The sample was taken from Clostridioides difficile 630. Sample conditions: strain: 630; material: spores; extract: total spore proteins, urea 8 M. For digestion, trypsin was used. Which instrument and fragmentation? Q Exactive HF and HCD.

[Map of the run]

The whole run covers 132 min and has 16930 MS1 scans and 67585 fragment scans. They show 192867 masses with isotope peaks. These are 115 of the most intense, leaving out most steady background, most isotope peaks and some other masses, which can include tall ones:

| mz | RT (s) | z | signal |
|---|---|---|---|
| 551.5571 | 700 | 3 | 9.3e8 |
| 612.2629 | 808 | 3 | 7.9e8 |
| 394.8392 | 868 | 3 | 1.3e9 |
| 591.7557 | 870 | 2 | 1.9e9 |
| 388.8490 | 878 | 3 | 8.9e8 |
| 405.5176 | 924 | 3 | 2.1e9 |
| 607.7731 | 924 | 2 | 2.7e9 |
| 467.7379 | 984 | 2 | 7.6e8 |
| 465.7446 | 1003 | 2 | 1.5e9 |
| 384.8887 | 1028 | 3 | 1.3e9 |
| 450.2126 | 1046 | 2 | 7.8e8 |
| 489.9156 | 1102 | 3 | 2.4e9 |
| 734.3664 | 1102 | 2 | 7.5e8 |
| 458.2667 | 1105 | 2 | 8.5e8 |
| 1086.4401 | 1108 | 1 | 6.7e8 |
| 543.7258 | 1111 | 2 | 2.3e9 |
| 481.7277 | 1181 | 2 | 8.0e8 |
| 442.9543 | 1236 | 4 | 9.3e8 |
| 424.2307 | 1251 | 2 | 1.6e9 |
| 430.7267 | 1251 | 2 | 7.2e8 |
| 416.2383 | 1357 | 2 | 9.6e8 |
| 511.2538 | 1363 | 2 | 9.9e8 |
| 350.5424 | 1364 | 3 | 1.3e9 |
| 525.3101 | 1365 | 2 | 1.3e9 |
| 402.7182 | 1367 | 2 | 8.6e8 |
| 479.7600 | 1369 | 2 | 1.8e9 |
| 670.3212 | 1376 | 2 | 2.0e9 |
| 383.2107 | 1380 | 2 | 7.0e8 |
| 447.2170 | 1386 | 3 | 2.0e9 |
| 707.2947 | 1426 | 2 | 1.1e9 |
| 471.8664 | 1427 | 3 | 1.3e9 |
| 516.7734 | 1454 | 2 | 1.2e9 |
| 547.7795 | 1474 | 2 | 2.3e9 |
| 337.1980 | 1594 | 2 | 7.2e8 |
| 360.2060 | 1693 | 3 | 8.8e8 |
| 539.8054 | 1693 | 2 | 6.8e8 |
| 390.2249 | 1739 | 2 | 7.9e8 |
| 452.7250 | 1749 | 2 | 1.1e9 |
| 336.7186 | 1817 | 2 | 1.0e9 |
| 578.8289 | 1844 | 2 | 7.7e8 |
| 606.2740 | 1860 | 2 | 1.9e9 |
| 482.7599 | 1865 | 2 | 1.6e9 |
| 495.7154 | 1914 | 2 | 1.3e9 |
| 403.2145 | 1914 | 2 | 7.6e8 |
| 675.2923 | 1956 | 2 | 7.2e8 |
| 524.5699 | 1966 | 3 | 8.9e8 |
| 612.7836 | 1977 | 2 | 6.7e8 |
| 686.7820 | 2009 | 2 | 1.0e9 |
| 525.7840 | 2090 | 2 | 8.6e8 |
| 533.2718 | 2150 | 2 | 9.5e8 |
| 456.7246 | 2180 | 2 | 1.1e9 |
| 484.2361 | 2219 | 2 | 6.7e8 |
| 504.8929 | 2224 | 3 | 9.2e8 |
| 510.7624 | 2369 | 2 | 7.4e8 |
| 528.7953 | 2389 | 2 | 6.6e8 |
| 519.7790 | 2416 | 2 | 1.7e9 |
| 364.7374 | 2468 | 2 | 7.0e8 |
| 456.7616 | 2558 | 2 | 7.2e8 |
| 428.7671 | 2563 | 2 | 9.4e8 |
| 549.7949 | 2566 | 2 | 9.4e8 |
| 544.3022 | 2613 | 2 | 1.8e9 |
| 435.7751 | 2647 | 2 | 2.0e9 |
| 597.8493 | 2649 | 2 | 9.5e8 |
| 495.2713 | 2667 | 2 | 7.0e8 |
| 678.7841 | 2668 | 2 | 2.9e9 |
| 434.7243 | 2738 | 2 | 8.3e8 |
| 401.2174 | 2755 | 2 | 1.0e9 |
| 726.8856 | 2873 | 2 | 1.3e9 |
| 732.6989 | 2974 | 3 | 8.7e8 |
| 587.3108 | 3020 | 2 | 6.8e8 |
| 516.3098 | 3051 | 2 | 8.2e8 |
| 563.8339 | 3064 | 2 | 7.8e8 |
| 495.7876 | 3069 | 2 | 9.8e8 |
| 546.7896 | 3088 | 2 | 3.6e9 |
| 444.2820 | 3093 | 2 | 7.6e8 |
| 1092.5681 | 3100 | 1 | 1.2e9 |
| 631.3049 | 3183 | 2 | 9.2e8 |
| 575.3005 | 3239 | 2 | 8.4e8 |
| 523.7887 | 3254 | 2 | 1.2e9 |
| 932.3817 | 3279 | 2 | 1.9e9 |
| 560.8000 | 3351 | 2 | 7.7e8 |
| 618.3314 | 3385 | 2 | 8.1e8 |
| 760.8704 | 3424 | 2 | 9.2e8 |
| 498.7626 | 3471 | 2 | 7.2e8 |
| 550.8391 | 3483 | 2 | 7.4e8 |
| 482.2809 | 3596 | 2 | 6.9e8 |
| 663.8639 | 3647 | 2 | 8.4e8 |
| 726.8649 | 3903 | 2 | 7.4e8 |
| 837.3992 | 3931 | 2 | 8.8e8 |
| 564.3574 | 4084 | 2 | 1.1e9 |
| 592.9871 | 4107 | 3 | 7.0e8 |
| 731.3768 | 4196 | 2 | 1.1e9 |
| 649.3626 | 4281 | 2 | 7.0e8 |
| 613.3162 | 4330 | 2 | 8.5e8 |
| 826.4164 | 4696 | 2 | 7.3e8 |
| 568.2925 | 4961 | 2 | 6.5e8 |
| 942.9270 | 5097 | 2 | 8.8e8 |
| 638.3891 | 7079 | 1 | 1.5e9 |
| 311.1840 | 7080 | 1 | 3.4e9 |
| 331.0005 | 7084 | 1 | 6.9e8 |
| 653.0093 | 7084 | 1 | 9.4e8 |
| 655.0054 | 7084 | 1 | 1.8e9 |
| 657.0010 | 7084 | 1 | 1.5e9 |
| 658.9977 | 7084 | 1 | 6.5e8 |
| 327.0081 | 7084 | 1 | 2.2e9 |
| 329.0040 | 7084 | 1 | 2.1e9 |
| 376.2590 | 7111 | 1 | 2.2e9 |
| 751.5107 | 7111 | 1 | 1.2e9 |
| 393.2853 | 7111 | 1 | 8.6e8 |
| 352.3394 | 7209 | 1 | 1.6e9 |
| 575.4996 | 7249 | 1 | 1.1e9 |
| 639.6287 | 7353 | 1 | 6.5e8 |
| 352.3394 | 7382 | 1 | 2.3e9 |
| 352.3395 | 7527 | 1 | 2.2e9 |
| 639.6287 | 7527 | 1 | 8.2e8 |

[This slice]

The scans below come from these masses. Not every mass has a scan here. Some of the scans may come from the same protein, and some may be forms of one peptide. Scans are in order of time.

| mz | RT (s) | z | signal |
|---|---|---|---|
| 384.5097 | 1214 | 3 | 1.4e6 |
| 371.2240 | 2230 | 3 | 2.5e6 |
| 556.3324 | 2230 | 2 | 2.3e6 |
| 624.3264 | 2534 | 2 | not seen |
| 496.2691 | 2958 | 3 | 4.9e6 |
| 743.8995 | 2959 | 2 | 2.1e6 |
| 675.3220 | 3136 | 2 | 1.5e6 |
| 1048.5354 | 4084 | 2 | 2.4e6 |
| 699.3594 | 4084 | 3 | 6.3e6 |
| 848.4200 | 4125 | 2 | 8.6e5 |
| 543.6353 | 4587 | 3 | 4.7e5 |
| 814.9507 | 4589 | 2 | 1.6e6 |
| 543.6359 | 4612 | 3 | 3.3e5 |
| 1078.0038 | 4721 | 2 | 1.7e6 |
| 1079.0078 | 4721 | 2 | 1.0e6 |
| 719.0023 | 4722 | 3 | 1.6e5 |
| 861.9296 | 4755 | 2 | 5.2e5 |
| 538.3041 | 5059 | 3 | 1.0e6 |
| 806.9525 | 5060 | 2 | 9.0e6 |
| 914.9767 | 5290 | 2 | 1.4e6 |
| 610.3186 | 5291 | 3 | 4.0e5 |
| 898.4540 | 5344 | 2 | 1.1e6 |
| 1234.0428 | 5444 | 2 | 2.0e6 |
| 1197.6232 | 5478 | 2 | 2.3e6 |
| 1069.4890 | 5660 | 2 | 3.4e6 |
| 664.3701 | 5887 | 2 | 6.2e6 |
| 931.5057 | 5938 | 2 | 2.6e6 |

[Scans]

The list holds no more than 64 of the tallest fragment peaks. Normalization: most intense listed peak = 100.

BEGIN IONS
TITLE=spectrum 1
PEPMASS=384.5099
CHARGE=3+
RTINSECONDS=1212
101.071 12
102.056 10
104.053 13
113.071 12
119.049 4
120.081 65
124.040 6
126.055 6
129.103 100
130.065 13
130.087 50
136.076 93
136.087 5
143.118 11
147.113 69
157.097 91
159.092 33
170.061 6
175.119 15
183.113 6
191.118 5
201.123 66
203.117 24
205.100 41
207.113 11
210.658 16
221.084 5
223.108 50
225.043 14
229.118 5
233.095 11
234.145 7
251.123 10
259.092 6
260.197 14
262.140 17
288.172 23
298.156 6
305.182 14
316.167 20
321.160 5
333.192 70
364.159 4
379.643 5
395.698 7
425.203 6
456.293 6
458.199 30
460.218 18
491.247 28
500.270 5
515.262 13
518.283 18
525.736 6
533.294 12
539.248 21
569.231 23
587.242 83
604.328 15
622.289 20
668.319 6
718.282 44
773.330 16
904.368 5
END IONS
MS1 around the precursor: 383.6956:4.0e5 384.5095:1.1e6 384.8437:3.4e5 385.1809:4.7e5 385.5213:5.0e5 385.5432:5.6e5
Peptide matches:
- TMEGREDWK [good, 95%]
Protein: Nitrilase (Carbon-nitrogen hydrolase) (CD630_28420, Q183S8)
Fragment assignments:
102.056 E immonium
104.053 M immonium
129.103 y1-H2O
130.087 y1-NH3
147.113 y1
159.092 W immonium
205.100 a2
233.095 b2
316.167 y2-NH3
333.192 y2
395.698 y6++
458.199 GRED internal
460.218 y7++
525.736 y8++

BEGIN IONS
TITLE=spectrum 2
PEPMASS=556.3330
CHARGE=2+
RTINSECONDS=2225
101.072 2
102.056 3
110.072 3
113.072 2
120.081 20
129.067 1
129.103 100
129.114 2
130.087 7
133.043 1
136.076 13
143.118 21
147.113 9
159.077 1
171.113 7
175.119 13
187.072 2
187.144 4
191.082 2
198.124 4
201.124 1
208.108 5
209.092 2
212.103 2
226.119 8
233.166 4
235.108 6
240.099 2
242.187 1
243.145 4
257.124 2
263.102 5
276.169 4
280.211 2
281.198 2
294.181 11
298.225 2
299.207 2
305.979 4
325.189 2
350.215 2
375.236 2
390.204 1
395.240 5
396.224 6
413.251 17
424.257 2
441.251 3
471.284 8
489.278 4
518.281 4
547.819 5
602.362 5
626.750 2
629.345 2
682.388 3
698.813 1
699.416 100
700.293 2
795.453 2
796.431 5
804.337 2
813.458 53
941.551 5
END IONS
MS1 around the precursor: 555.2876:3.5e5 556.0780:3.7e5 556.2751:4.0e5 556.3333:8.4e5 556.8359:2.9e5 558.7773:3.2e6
Peptide matches:
- GLKNPLNVTR [firm, 99%]
Protein: Para-aminobenzoate/anthranilate synthase glutamine amidotransferase component II (pabA, Q18BW6)
Fragment assignments:
129.114 R immonium
143.118 a2
171.113 b2
175.119 y1
201.124 VT internal
212.103 NP internal
242.187 LK internal
243.145 KN internal
276.169 y2
281.198 b3-H2O
299.207 b3
325.189 NPL internal
350.215 y6++
375.236 y3
395.240 b4-H2O
396.224 b4-NH3
413.251 b4
424.257 PLNV internal
471.284 y8++
489.278 y4
547.819 p-NH3++
602.362 y5
682.388 y6-NH3
699.416 y6
795.453 y7-H2O
796.431 y7-NH3
813.458 y7
941.551 y8

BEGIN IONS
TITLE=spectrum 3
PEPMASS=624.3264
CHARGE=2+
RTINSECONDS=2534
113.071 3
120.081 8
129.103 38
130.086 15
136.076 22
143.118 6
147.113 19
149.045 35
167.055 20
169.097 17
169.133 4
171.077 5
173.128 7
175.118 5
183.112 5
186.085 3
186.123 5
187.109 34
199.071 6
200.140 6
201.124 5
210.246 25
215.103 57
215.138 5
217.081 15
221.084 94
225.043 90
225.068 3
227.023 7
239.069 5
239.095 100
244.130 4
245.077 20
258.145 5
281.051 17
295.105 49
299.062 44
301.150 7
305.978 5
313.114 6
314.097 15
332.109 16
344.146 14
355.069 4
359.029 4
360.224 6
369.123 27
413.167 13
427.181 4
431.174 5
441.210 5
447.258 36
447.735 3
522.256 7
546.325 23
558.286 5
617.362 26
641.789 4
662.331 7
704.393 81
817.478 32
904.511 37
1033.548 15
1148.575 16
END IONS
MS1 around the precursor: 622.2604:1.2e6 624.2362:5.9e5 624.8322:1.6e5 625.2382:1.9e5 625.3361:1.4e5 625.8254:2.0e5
Peptide matches:
- VDESLSAVSNVK [firm, 99%]
Protein: Multidrug efflux pump (CD630_24070, Q181Y9)
Fragment assignments:
129.103 y1-H2O
130.086 y1-NH3
147.113 y1
187.109 a2
215.103 b2
258.145 SAV internal
301.150 VSN internal
314.097 DES-H2O internal
332.109 DES internal
344.146 b3
360.224 y3
413.167 b4-H2O
431.174 b4
447.258 y4
546.325 y5
617.362 y6
704.393 y7
817.478 y8
904.511 y9
1033.548 y10
1148.575 y11

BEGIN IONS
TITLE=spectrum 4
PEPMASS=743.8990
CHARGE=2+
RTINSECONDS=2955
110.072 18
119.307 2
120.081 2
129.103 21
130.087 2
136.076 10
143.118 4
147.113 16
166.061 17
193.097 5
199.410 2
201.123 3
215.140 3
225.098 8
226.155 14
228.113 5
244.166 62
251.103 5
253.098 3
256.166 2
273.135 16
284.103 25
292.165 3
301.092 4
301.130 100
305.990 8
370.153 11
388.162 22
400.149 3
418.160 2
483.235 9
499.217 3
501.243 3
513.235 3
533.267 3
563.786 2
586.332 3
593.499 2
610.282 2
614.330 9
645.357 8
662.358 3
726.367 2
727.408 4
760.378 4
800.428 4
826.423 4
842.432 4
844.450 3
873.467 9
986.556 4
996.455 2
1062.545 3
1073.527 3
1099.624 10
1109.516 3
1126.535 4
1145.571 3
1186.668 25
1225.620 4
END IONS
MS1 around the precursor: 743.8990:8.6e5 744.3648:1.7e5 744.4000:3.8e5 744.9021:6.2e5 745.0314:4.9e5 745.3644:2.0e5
Peptide matches:
- YHSLIIDSNTVPK [firm, 99%]
Protein: Para-aminobenzoate/anthranilate synthase glutamine amidotransferase component II (pabA, Q18BW6)
Fragment assignments:
110.072 H immonium
129.103 y1-H2O
130.087 y1-NH3
136.076 Y immonium
147.113 y1
201.123 SL internal
225.098 HS internal
226.155 y2-H2O
244.166 y2
273.135 a2
301.130 b2
370.153 b3-H2O
388.162 b3
418.160 DSNT internal
483.235 b4-H2O
501.243 b4
563.786 b10-H2O++
586.332 a5
614.330 b5
645.357 y6
662.358 y12++
727.408 b6
760.378 y7
842.432 b7
873.467 y8
986.556 y9
1099.624 y10
1186.668 y11
1225.620 b11-H2O

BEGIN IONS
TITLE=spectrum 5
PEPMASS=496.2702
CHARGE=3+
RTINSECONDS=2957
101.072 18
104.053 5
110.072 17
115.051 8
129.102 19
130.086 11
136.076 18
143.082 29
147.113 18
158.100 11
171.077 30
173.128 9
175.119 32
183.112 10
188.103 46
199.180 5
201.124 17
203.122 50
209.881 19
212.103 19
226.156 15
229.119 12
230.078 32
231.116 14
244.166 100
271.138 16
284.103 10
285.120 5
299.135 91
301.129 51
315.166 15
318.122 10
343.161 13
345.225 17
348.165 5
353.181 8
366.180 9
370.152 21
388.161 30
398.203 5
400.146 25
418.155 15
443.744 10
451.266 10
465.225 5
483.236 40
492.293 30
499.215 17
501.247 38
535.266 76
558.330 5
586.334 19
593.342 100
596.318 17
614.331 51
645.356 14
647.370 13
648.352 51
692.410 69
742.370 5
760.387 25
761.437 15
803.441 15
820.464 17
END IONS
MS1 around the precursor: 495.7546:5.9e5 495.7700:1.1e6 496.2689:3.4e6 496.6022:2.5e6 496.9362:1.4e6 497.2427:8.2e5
The same neutral mass as scan 4, in a different charge state and at about the same time. Shared peaks include scan 4's b2, b3, b4, b5, y1, y2, y6 and y7.
Peptide matches:
- YHSLIIDSNTVPK [firm, 99%]
Protein: Para-aminobenzoate/anthranilate synthase glutamine amidotransferase component II (pabA, Q18BW6)
Fragment assignments:
110.072 H immonium
129.102 y1-H2O
130.086 y1-NH3
136.076 Y immonium
147.113 y1
226.156 y2-H2O
244.166 y2
301.129 b2
315.166 NTV internal
370.152 b3-H2O
388.161 b3
418.155 DSNT internal
451.266 HSLI internal
483.236 b4-H2O
501.247 b4
558.330 y5
586.334 a5
596.318 b5-H2O
614.331 b5
645.356 y6
742.370 y7-H2O
760.387 y7

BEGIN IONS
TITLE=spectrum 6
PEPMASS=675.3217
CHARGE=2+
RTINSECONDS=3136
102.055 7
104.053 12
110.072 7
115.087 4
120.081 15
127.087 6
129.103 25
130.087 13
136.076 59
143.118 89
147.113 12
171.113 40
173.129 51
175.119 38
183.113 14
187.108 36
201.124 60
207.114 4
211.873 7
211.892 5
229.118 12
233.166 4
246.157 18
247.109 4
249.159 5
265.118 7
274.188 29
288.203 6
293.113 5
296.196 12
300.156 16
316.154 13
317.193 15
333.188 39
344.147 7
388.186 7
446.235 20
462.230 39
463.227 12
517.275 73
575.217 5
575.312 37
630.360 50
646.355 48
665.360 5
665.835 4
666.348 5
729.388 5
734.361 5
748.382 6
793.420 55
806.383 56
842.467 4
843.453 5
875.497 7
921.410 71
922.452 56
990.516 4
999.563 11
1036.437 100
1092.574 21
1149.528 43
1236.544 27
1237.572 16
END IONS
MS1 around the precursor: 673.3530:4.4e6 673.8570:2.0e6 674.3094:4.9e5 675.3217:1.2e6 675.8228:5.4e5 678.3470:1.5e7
Peptide matches:
- LSLDDC[+57.0215]AIEGTR [tentative, 50%]
- LSIDDC[+57.0215]AIEGTR [tentative, 50%]
Protein: Multidrug efflux pump (CD630_24070, Q181Y9)
Fragment assignments, assuming the first:
102.055 E immonium
173.129 a2
175.119 y1
183.113 b2-H2O
201.124 b2
229.118 LD internal
296.196 b3-H2O
300.156 IEG internal
333.188 y3
344.147 LDD internal
462.230 y4
575.312 y5
646.355 y6
806.383 y7
921.410 y8
1036.437 y9
1149.528 y10
1236.544 y11

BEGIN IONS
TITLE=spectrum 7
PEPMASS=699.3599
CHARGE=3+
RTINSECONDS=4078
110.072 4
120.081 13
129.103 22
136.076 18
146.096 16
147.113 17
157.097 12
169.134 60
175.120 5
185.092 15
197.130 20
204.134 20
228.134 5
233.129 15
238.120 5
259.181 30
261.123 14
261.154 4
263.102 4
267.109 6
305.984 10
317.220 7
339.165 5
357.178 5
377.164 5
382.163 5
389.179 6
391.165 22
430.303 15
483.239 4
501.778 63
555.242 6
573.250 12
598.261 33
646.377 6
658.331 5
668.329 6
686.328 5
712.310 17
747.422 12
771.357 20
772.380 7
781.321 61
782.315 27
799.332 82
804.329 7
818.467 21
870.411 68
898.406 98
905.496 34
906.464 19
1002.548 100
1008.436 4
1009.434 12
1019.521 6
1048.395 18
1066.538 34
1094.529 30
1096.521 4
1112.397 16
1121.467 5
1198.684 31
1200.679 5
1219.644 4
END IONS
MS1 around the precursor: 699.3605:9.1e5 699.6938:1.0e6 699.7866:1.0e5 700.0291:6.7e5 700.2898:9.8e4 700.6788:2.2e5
Peptide matches:
- RYYDNSVPVPSATTDLLGK [firm, 99%]
Protein: Nitrilase (Carbon-nitrogen hydrolase) (CD630_28420, Q183S8)
Fragment assignments:
129.103 y1-H2O
136.076 Y immonium
147.113 y1
157.097 PS-CO internal
169.134 VP-CO internal
185.092 PS internal
197.130 VP internal
204.134 y2
317.220 y3
357.178 PSAT internal
391.165 b6-H2O++
430.303 y4
483.239 b3
501.778 y10++
573.250 PSATTD internal
598.261 b4
646.377 y6
712.310 b5
747.422 y7
781.321 b6-H2O
782.315 b6-NH3
799.332 b6
818.467 y8
870.411 a7
898.406 b7
905.496 y9
1002.548 y10
1066.538 a9
1094.529 b9
1198.684 y12

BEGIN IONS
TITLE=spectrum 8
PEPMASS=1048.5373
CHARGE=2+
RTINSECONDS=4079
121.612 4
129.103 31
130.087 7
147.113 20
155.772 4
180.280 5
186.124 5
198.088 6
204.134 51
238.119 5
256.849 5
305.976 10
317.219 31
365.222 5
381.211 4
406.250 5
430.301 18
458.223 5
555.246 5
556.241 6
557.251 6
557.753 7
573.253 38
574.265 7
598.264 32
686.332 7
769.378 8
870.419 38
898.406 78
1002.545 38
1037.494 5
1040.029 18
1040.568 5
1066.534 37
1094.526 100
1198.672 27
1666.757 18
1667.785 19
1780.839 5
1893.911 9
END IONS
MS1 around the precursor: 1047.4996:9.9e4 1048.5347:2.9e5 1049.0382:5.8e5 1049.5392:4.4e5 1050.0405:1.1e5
The same neutral mass as scan 7, at another charge and at about the same time. The peaks in common include scan 7's b7, b9, y1, y2, y3, y4, y10 and y12.
Peptide matches:
- RYYDNSVPVPSATTDLLGK [good, 90%]
Protein: Nitrilase (Carbon-nitrogen hydrolase) (CD630_28420, Q183S8)
Fragment assignments:
129.103 y1-H2O
130.087 y1-NH3
147.113 y1
186.124 y2-H2O
204.134 y2
317.219 y3
381.211 PVPS internal
430.301 y4
458.223 PSATT internal
573.253 PSATTD internal
598.264 b4
898.406 b7
1002.545 y10
1040.029 p-NH3++
1066.534 a9
1094.526 b9
1198.672 y12
1666.757 b15

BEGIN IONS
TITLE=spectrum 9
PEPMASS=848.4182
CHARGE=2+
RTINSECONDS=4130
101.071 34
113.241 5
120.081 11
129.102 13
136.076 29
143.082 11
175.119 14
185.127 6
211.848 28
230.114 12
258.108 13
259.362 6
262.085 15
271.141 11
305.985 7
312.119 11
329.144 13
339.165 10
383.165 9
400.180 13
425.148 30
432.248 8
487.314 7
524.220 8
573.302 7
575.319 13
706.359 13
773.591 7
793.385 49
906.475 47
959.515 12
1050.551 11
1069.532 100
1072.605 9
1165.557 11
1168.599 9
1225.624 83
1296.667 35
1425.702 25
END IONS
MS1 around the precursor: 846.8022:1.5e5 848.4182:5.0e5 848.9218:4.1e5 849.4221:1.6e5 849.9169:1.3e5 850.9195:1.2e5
Peptide matches:
- AAQEAGVYLSMGITER [firm, 99%]
Protein: Nitrilase (Carbon-nitrogen hydrolase) (CD630_28420, Q183S8)
Fragment assignments:
101.071 Q immonium
136.076 Y immonium
143.082 b2
175.119 y1
230.114 QE-CO internal
258.108 QE internal
271.141 b3
329.144 AQE internal
400.180 b4
575.319 y5
706.359 y6
793.385 y7
906.475 y8
1069.532 y9
1168.599 y10
1225.624 y11
1296.667 y12
1425.702 y13

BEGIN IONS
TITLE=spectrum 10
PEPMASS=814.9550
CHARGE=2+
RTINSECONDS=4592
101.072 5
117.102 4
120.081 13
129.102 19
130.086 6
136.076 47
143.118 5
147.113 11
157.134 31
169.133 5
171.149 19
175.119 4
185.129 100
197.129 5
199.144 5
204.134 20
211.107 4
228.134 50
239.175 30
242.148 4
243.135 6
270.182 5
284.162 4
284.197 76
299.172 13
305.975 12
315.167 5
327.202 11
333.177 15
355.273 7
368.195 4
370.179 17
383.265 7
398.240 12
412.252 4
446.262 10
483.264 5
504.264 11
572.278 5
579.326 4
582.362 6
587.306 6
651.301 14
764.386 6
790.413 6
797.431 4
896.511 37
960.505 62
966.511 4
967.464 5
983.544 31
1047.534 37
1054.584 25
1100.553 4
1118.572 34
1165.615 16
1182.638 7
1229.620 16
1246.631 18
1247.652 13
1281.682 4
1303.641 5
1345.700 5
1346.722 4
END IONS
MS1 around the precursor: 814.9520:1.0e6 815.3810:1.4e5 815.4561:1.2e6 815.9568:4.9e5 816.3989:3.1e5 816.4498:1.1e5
Peptide matches:
- IAVVQASPVIM[+15.9949]DLEK [good, 90%]
Protein: Nitrilase (Carbon-nitrogen hydrolase) (CD630_28420, Q183S8)
Fragment assignments:
101.072 Q immonium
129.102 y1-H2O
130.086 y1-NH3
147.113 y1
157.134 a2
169.133 PV-CO internal
171.149 VV-CO internal
185.129 b2
197.129 PV internal
199.144 VV internal
228.134 VQ internal
243.135 LE internal
270.182 AVV internal
284.162 SPV internal
284.197 b3
299.172 VQA internal
327.202 VVQ internal
355.273 a4
383.265 b4
398.240 AVVQ internal
504.264 y4
572.278 PVIM[+15.9949]D internal
582.362 b6
587.306 y5-CH4SO
651.301 y5
764.386 y6
896.511 y8-CH4SO
960.505 y8
983.544 y9-CH4SO
1047.534 y9
1100.553 y10-H2O
1118.572 y10
1182.638 y11-CH4SO
1229.620 y11-NH3
1246.631 y11
1345.700 y12

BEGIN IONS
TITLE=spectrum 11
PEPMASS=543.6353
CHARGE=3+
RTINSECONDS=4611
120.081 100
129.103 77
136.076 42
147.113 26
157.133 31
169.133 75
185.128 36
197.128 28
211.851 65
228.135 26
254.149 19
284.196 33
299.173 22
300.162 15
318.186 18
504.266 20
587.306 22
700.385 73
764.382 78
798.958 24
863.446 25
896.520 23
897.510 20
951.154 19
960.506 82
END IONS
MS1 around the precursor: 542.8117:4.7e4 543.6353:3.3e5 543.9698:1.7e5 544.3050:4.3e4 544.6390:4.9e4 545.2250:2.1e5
The same neutral mass as scan 10, in a different charge state and at about the same time. Shared peaks include scan 10's b2, b3, y1, y4, y6 and y8.
Peptide matches:
- IAVVQASPVIM[+15.9949]DLEK [firm, 99%]
Protein: Nitrilase (Carbon-nitrogen hydrolase) (CD630_28420, Q183S8)
Fragment assignments:
129.103 y1-H2O
147.113 y1
157.133 a2
185.128 b2
284.196 b3
299.173 VQA internal
504.266 y4
587.306 y5-CH4SO
700.385 y6-CH4SO
764.382 y6
863.446 y7
960.506 y8

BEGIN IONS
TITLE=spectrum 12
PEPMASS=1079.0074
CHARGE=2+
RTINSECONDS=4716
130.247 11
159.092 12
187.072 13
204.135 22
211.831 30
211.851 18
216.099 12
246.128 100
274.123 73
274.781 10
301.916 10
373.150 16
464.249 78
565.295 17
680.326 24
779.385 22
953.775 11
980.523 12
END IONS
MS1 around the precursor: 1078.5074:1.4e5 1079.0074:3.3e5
Peptide matches:
- C[+57.0215]IWGEGDGSTLTVVDTPYGK with an M+2 precursor [good, 90%]
Protein: Nitrilase (Carbon-nitrogen hydrolase) (CD630_28420, Q183S8)
Fragment assignments:
159.092 W immonium
187.072 GE internal
204.135 y2
246.128 a2
274.123 b2
373.150 WGE internal
464.249 y4
565.295 y5
680.326 y6
779.385 y7

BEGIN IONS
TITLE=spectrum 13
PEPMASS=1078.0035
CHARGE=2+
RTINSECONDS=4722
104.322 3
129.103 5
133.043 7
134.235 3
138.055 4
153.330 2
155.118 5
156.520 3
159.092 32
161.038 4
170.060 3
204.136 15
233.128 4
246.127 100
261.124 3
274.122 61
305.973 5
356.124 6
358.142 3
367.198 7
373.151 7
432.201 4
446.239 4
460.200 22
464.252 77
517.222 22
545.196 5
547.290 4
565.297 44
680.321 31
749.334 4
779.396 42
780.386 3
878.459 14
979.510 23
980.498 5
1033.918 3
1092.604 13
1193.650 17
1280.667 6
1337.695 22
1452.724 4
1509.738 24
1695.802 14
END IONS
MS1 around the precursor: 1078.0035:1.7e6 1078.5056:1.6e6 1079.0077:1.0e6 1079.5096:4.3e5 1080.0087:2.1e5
Peptide matches:
- C[+57.0215]IWGEGDGSTLTVVDTPYGK [firm, 99%]
Protein: Nitrilase (Carbon-nitrogen hydrolase) (CD630_28420, Q183S8)
Fragment assignments:
129.103 y1-H2O
133.043 a1
159.092 W immonium
204.136 y2
233.128 PY-CO internal
246.127 a2
261.124 PY internal
274.122 b2
367.198 y3
373.151 WGE internal
432.201 a3
446.239 y4-H2O
460.200 b3
464.252 y4
517.222 b4
547.290 y5-H2O
565.297 y5
680.321 y6
779.396 y7
878.459 y8
979.510 y9
1092.604 y10
1193.650 y11
1280.667 y12
1337.695 y13
1452.724 y14
1509.738 y15
1695.802 y17

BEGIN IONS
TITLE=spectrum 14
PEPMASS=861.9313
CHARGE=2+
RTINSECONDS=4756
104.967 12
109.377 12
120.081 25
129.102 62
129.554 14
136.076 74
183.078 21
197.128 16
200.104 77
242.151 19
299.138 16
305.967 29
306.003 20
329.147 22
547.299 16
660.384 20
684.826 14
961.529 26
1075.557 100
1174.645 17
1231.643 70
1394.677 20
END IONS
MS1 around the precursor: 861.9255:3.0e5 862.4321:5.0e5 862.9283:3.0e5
Peptide matches:
- AQEYGVNTAEIAGMLR [firm, 99%]
Protein: Multidrug efflux pump (CD630_24070, Q181Y9)
Fragment assignments:
136.076 Y immonium
183.078 b2-NH3
200.104 b2
242.151 IAG internal
329.147 b3
547.299 y5
660.384 y6
961.529 y9
1075.557 y10
1174.645 y11
1231.643 y12

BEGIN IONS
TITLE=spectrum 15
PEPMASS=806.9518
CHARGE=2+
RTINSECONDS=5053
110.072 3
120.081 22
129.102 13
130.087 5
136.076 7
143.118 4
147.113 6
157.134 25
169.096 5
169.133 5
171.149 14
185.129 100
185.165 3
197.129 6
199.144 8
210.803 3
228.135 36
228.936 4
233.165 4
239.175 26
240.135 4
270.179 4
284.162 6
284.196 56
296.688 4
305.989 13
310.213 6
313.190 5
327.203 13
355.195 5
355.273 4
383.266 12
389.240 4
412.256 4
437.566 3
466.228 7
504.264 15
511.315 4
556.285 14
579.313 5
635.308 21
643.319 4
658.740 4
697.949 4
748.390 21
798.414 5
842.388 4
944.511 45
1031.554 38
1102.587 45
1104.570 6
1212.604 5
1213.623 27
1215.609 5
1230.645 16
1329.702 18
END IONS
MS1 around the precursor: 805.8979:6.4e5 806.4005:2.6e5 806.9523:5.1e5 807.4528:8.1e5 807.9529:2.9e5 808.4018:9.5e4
Against scan 11, the neutral mass is about 16.00 Da lighter. Shared peaks include scan 11's b2, b3, y1 and y4. Moved by the same mass: scan 11's y6 to 748.390, y8 to 944.511.
Peptide matches:
- IAVVQASPVIMDLEK [firm, 99%]
Protein: Nitrilase (Carbon-nitrogen hydrolase) (CD630_28420, Q183S8)
Fragment assignments:
129.102 y1-H2O
130.087 y1-NH3
147.113 y1
157.134 a2
169.133 PV-CO internal
171.149 VV-CO internal
185.129 b2
197.129 PV internal
199.144 VV internal
228.135 VQ internal
270.179 AVV internal
284.162 SPV internal
284.196 b3
310.213 PVI internal
327.203 VVQ internal
355.195 ASPV internal
355.273 a4
383.266 b4
389.240 y3
504.264 y4
556.285 PVIMD internal
635.308 y5
748.390 y6
944.511 y8
1031.554 y9
1102.587 y10
1213.623 y11-NH3
1230.645 y11
1329.702 y12

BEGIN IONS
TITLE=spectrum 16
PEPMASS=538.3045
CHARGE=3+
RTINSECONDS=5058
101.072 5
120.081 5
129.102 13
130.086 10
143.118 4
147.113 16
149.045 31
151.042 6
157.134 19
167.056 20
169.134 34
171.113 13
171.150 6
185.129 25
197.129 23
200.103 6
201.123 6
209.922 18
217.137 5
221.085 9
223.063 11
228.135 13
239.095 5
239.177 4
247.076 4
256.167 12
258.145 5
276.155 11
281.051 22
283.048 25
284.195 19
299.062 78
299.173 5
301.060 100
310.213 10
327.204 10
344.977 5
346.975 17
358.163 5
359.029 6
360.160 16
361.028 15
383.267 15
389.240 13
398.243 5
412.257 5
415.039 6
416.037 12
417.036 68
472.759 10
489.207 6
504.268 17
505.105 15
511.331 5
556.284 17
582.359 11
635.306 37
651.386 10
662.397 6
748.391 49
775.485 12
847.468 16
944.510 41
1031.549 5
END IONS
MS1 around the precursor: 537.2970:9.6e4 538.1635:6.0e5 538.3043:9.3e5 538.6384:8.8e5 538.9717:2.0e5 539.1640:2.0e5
Same neutral mass as scan 15, in a different charge state and at about the same time. The peaks in common include that scan's b4, y1, y3, y4, y5, y6, y8 and y9.
Peptide matches:
- IAVVQASPVIMDLEK [firm, 99%]
Protein: Nitrilase (Carbon-nitrogen hydrolase) (CD630_28420, Q183S8)
Fragment assignments:
101.072 Q immonium
129.102 y1-H2O
130.086 y1-NH3
147.113 y1
157.134 a2
185.129 b2
258.145 y2-H2O
276.155 y2
284.195 b3
299.173 VQA internal
310.213 PVI internal
327.204 VVQ internal
358.163 DLE internal
360.160 IMD internal
383.267 b4
389.240 y3
398.243 AVVQ internal
472.759 y8++
504.268 y4
511.331 b5
556.284 PVIMD internal
582.359 b6
635.306 y5
651.386 b7-H2O
748.391 y6
847.468 y7
944.510 y8
1031.549 y9

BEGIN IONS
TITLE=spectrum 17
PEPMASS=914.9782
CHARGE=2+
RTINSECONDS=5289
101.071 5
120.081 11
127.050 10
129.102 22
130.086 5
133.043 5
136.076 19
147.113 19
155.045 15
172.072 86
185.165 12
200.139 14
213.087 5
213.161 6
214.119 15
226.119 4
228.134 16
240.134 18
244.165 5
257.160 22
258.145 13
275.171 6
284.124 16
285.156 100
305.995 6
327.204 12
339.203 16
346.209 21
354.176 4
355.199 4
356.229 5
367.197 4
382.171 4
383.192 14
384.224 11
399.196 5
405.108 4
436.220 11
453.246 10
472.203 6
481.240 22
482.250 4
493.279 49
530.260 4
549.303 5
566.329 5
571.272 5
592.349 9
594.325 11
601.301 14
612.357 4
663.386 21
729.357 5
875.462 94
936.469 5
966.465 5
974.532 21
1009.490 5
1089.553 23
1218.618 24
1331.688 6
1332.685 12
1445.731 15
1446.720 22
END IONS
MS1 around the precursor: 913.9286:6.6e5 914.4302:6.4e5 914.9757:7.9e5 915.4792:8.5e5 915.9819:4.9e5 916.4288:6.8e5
Peptide matches:
- GNLVNLEDVPDAVFAQK [firm, 99%]
Protein: PTS system, glucose-like IIA component (CD630_31030, Q184U0)
Fragment assignments:
101.071 Q immonium
120.081 F immonium
129.102 y1-H2O
130.086 y1-NH3
147.113 y1
155.045 b2-NH3
172.072 b2
185.165 LV-CO internal
200.139 NL-CO internal
213.087 PD internal
213.161 LV internal
214.119 VN internal
228.134 NL internal
257.160 a3
258.145 y2-NH3
275.171 y2
284.124 PDA internal
285.156 b3
327.204 NLV internal
346.209 y3
356.229 a4
367.197 b4-NH3
383.192 VPDA internal
384.224 b4
472.203 NLED internal
481.240 b5-NH3
493.279 y4
530.260 PDAVF internal
592.349 y5
594.325 b6-NH3
601.301 PDAVFA internal
663.386 y6
875.462 y8
936.469 b9-H2O
974.532 y9
1089.553 y10
1218.618 y11
1331.688 y12
1445.731 y13

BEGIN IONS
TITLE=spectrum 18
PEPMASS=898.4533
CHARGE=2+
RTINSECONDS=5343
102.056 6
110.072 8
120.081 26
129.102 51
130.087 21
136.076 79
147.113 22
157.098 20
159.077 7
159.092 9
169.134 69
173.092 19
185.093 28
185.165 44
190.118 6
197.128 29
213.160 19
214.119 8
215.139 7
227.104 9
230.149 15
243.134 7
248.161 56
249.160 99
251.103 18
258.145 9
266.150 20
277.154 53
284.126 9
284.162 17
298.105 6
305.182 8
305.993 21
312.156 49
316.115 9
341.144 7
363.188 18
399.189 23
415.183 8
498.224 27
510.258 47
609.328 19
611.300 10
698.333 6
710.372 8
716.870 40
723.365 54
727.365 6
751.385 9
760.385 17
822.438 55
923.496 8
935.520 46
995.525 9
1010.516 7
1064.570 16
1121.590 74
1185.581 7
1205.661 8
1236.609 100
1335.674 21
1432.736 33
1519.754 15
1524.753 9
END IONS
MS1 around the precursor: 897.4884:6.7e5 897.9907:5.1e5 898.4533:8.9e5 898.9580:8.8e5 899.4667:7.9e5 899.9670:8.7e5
Peptide matches:
- LYSPVDGEIVNVFDTK [good, 90%]
Protein: PTS system, glucose-like IIA component (CD630_31030, Q184U0)
Fragment assignments:
102.056 E immonium
120.081 F immonium
129.102 y1-H2O
130.087 y1-NH3
136.076 Y immonium
147.113 y1
157.098 SP-CO internal
169.134 PV-CO internal
185.093 SP internal
185.165 IV-CO internal
197.128 PV internal
213.160 IV internal
214.119 VN internal
215.139 EI-CO internal
230.149 y2-H2O
243.134 EI internal
248.161 y2
249.160 a2
251.103 YS internal
266.150 SPV-H2O internal
277.154 b2
284.162 SPV internal
312.156 PVD internal
363.188 y3
399.189 SPVD internal
415.183 DGEI internal
510.258 y4
609.328 y5
611.300 PVDGEI internal
716.870 y13++
723.365 y6
751.385 y14-H2O++
760.385 y14++
822.438 y7
935.520 y8
1064.570 y9
1121.590 y10
1236.609 y11
1335.674 y12
1432.736 y13
1519.754 y14

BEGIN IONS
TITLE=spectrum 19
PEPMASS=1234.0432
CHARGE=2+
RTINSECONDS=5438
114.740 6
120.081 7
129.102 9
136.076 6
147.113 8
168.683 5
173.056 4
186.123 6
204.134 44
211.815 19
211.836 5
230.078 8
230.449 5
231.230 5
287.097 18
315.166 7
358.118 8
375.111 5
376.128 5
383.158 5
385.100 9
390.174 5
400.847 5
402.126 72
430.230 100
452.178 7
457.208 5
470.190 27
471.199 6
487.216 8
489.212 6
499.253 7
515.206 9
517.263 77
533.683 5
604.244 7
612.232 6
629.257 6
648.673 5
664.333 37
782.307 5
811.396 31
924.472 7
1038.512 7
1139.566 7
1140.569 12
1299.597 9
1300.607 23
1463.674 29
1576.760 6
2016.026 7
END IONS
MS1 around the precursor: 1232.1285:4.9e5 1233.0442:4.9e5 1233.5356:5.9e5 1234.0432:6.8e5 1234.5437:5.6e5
Peptide matches:
- DGNDINC[+57.0215]TLYC[+57.0215]TNLFFSPEGK with an M+2 precursor [fair, 65%]
- DGNDINC[+57.0215]TLYC[+57.0215]TN[+0.9840]LFFSPEGK with an M+1 precursor [speculative, 30%]
Protein: Nitrilase (Carbon-nitrogen hydrolase) (CD630_28420, Q183S8)
Fragment assignments, assuming the first:
120.081 F immonium
129.102 y1-H2O
136.076 Y immonium
147.113 y1
173.056 b2
186.123 y2-H2O
204.134 y2
230.078 ND internal
287.097 b3
315.166 y3-H2O
358.118 NC[+57.0215]T-H2O internal
376.128 NC[+57.0215]T internal
385.100 b4-NH3
402.126 b4
430.230 y4
487.216 a5
489.212 INC[+57.0215]T internal
499.253 y5-H2O
515.206 b5
517.263 y5
612.232 b6-NH3
629.257 b6
664.333 y6
811.396 y7
924.472 y8
1038.512 y9
1139.566 y10
1140.569 y10 iso1
1299.597 y11
1300.607 y11 iso1

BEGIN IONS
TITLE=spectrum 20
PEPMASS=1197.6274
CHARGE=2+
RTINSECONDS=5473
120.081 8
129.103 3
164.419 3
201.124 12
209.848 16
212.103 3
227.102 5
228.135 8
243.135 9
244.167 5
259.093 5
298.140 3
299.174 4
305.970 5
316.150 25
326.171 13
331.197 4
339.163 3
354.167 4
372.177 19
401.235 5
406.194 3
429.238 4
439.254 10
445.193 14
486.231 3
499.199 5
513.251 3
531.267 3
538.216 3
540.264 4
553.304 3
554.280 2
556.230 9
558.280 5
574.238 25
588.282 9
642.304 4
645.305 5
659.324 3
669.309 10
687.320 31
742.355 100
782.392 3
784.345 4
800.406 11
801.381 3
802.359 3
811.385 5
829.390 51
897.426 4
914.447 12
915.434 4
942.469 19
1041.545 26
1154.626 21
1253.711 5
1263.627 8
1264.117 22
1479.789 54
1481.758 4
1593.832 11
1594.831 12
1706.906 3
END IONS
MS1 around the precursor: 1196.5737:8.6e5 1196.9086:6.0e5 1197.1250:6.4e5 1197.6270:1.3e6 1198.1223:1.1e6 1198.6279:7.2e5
Peptide matches:
- ISDIEELNPEVIVLSPGPC[+57.0215]SPK with an M+1 precursor [good, 90%]
Protein: Para-aminobenzoate/anthranilate synthase glutamine amidotransferase component II (pabA, Q18BW6)
Fragment assignments:
129.103 y1-H2O
201.124 b2
212.103 NP internal
227.102 PE internal
228.135 LN internal
243.135 IE internal
244.167 y2
259.093 EE internal
298.140 b3-H2O
316.150 b3
326.171 PEV internal
331.197 y3
354.167 IEE-H2O internal
372.177 IEE internal
429.238 b4
439.254 PEVI internal
445.193 SDIE internal
499.199 PGPC[+57.0215]S internal
540.264 b5-H2O
558.280 b5
588.282 y5
645.305 y6
659.324 a6
669.309 b6-H2O
687.320 b6
742.355 y7
782.392 b7-H2O
800.406 b7
811.385 y8-H2O
829.390 y8
897.426 b8-NH3
914.447 b8
942.469 y9
1041.545 y10
1154.626 y11
1253.711 y12
1479.789 y14
1593.832 y15
1594.831 y15 iso1
1706.906 y16

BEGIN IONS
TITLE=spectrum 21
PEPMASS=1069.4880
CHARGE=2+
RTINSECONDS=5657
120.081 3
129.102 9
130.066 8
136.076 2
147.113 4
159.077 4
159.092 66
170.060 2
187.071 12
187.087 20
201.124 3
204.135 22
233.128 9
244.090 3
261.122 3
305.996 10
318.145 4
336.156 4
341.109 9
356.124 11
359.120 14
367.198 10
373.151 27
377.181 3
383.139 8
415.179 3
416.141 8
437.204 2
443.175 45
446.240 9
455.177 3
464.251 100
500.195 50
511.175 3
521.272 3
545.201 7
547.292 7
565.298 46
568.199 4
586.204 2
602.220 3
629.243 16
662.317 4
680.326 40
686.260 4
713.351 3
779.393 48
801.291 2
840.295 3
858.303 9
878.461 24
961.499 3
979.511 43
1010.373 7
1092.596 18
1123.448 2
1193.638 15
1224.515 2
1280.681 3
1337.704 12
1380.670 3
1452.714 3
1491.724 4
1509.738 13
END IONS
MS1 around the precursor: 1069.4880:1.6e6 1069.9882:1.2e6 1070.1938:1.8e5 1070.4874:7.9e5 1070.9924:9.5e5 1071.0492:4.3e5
Against scan 13, the neutral mass is about 17.03 Da lighter. Recurring here: that scan's y8, y9, y10, y11, y12, y13, y14 and y15. Moved by the same mass: that scan's b3 to 443.175, b4 to 500.195.
Peptide matches:
- C[+39.9949]IWGEGDGSTLTVVDTPYGK [fair, 70%]
Protein: Nitrilase (Carbon-nitrogen hydrolase) (CD630_28420, Q183S8), if the peptide is right
Fragment assignments:
129.102 y1-H2O
136.076 Y immonium
147.113 y1
159.077 GE-CO internal
159.092 W immonium
187.071 GE internal
201.124 TV internal
204.135 y2
233.128 PY-CO internal
261.122 PY internal
318.145 PYG internal
359.120 GEGD internal
367.198 y3
373.151 WGE internal
415.179 a3
443.175 b3
446.240 y4-H2O
464.251 y4
500.195 b4
547.292 y5-H2O
565.298 y5
629.243 b5
662.317 y6-H2O
680.326 y6
686.260 b6
779.393 y7
801.291 b7
840.295 b8-H2O
858.303 b8
878.461 y8
961.499 y9-H2O
979.511 y9
1092.596 y10
1193.638 y11
1280.681 y12
1337.704 y13
1452.714 y14
1491.724 y15-H2O
1509.738 y15

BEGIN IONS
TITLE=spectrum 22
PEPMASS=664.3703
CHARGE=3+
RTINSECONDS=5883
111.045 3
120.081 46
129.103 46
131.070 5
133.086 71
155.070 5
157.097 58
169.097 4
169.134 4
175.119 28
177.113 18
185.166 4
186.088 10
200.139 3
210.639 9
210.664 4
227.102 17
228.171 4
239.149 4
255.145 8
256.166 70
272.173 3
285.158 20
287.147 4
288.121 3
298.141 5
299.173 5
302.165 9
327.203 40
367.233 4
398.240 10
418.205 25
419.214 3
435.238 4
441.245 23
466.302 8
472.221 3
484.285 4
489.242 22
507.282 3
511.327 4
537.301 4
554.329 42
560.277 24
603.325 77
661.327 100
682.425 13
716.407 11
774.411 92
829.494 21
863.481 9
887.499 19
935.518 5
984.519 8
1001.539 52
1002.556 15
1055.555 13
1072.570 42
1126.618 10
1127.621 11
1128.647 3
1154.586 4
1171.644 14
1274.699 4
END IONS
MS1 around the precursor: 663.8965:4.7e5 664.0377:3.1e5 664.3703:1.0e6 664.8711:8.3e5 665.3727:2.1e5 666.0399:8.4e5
Peptide matches:
- KGANIVVFPEAFIPAYPR with an M+2 precursor [firm, 99%]
Protein: Nitrilase (Carbon-nitrogen hydrolase) (CD630_28420, Q183S8)
Fragment assignments:
120.081 b3-H2O++
169.097 b2-NH3
175.119 y1
239.149 b3-H2O
255.145 y2-NH3
272.173 y2
298.141 PEA internal
299.173 ANI internal
302.165 y5++
327.203 NIV internal
398.240 ANIV internal
418.205 y3-NH3
435.238 y3
484.285 b5
489.242 y4-NH3
603.325 y5
682.425 b7
716.407 y6
829.494 b8
863.481 y7
1126.618 b11
1127.621 b11 iso1

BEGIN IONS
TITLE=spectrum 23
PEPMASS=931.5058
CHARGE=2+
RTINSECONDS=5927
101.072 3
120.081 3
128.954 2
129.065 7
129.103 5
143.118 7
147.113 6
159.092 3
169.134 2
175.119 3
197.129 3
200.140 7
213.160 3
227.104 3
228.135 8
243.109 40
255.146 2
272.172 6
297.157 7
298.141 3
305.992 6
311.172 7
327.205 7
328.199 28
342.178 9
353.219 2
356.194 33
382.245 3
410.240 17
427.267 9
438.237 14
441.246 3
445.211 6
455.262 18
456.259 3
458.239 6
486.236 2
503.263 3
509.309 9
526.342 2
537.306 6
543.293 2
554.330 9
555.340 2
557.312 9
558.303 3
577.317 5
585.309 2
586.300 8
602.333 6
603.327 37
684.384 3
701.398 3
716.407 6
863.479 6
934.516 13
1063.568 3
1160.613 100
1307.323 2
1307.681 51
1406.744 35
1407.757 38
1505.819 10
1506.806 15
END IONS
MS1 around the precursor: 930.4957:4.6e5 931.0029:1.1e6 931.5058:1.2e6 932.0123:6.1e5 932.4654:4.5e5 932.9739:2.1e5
Peptide matches:
- GANIVVFPEAFIPAYPR with an M+1 precursor [firm, 99%]
Protein: Nitrilase (Carbon-nitrogen hydrolase) (CD630_28420, Q183S8)
Fragment assignments:
101.072 a2
120.081 F immonium
129.065 b2
175.119 y1
200.140 NI-CO internal
213.160 IV internal
227.104 PE internal
228.135 NI internal
243.109 b3
255.146 y2-NH3
272.172 y2
298.141 PEA internal
327.205 NIV internal
328.199 a4
356.194 b4
427.267 a5
438.237 b5-NH3
445.211 FPEA internal
455.262 b5
537.306 b6-NH3
554.330 b6
586.300 y5-NH3
603.327 y5
701.398 b7
716.407 y6
863.479 y7
934.516 y8
1063.568 y9
1160.613 y10
1307.681 y11
1406.744 y12
1407.757 y12 iso1
1505.819 y13

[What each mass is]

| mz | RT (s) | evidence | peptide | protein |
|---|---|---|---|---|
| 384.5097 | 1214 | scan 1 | TMEGREDWK | Nitrilase (Carbon-nitrogen hydrolase) (Q183S8) |
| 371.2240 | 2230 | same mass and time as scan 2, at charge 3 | GLKNPLNVTR | pabA |
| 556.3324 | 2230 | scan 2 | GLKNPLNVTR | pabA |
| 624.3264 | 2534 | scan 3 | VDESLSAVSNVK | Multidrug efflux pump (Q181Y9) |
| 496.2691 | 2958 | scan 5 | YHSLIIDSNTVPK | pabA |
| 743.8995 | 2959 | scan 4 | YHSLIIDSNTVPK | pabA |
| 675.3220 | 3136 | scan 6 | LSLDDC[+57.0215]AIEGTR (I or L uncertain) | Multidrug efflux pump (Q181Y9) |
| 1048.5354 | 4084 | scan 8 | RYYDNSVPVPSATTDLLGK | Nitrilase (Carbon-nitrogen hydrolase) (Q183S8) |
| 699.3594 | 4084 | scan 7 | RYYDNSVPVPSATTDLLGK | Nitrilase (Carbon-nitrogen hydrolase) (Q183S8) |
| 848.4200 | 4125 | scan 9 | AAQEAGVYLSMGITER | Nitrilase (Carbon-nitrogen hydrolase) (Q183S8) |
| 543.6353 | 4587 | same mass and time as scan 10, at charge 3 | IAVVQASPVIM[+15.9949]DLEK | Nitrilase (Carbon-nitrogen hydrolase) (Q183S8) |
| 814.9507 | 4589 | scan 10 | IAVVQASPVIM[+15.9949]DLEK | Nitrilase (Carbon-nitrogen hydrolase) (Q183S8) |
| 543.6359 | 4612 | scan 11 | IAVVQASPVIM[+15.9949]DLEK | Nitrilase (Carbon-nitrogen hydrolase) (Q183S8) |
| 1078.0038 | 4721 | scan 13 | C[+57.0215]IWGEGDGSTLTVVDTPYGK | Nitrilase (Carbon-nitrogen hydrolase) (Q183S8) |
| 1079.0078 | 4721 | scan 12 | C[+57.0215]IWGEGDGSTLTVVDTPYGK with an M+2 precursor | Nitrilase (Carbon-nitrogen hydrolase) (Q183S8) |
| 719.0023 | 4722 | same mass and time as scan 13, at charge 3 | C[+57.0215]IWGEGDGSTLTVVDTPYGK | Nitrilase (Carbon-nitrogen hydrolase) (Q183S8) |
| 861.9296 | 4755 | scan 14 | AQEYGVNTAEIAGMLR | Multidrug efflux pump (Q181Y9) |
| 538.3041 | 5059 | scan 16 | IAVVQASPVIMDLEK | Nitrilase (Carbon-nitrogen hydrolase) (Q183S8) |
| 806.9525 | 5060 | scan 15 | IAVVQASPVIMDLEK | Nitrilase (Carbon-nitrogen hydrolase) (Q183S8) |
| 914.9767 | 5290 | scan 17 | GNLVNLEDVPDAVFAQK | PTS system, glucose-like IIA component (Q184U0) |
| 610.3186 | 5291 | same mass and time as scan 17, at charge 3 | GNLVNLEDVPDAVFAQK | PTS system, glucose-like IIA component (Q184U0) |
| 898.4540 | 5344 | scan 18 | LYSPVDGEIVNVFDTK | PTS system, glucose-like IIA component (Q184U0) |
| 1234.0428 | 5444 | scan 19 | DGNDINC[+57.0215]TLYC[+57.0215]TNLFFSPEGK with an M+2 precursor (uncertain) | Nitrilase (Carbon-nitrogen hydrolase) (Q183S8) |
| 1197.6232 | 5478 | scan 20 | ISDIEELNPEVIVLSPGPC[+57.0215]SPK with an M+1 precursor | pabA |
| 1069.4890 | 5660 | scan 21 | C[+39.9949]IWGEGDGSTLTVVDTPYGK (uncertain) | Nitrilase (Carbon-nitrogen hydrolase) (Q183S8), if the peptide is right |
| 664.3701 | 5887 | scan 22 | KGANIVVFPEAFIPAYPR with an M+2 precursor | Nitrilase (Carbon-nitrogen hydrolase) (Q183S8) |
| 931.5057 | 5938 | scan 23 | GANIVVFPEAFIPAYPR with an M+1 precursor | Nitrilase (Carbon-nitrogen hydrolase) (Q183S8) |

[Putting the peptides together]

- Scans 1, 7, 8, 9, 10, 11, 12, 13, 15, 16, 19, 22 and 23: 8 peptides of Nitrilase (Carbon-nitrogen hydrolase) (CD630_28420, Q183S8). These scans cover residues 10-24, 39-56, 68-132 and 148-167 of its 308 residues. Scan 21 may belong here too.
- Scans 2, 4, 5 and 20: 3 peptides of Para-aminobenzoate/anthranilate synthase glutamine amidotransferase component II (pabA, Q18BW6). These scans cover residues 36-57 and 117-139 of its 194 residues.
- Scans 3, 6 and 14: 3 peptides of Multidrug efflux pump (CD630_24070, Q181Y9). These scans cover residues 67-78, 418-429 and 710-725 of its 1044 residues.
- Scans 17 and 18: 2 peptides of PTS system, glucose-like IIA component (CD630_31030, Q184U0). These scans cover residues 21-37 and 52-67 of its 163 residues.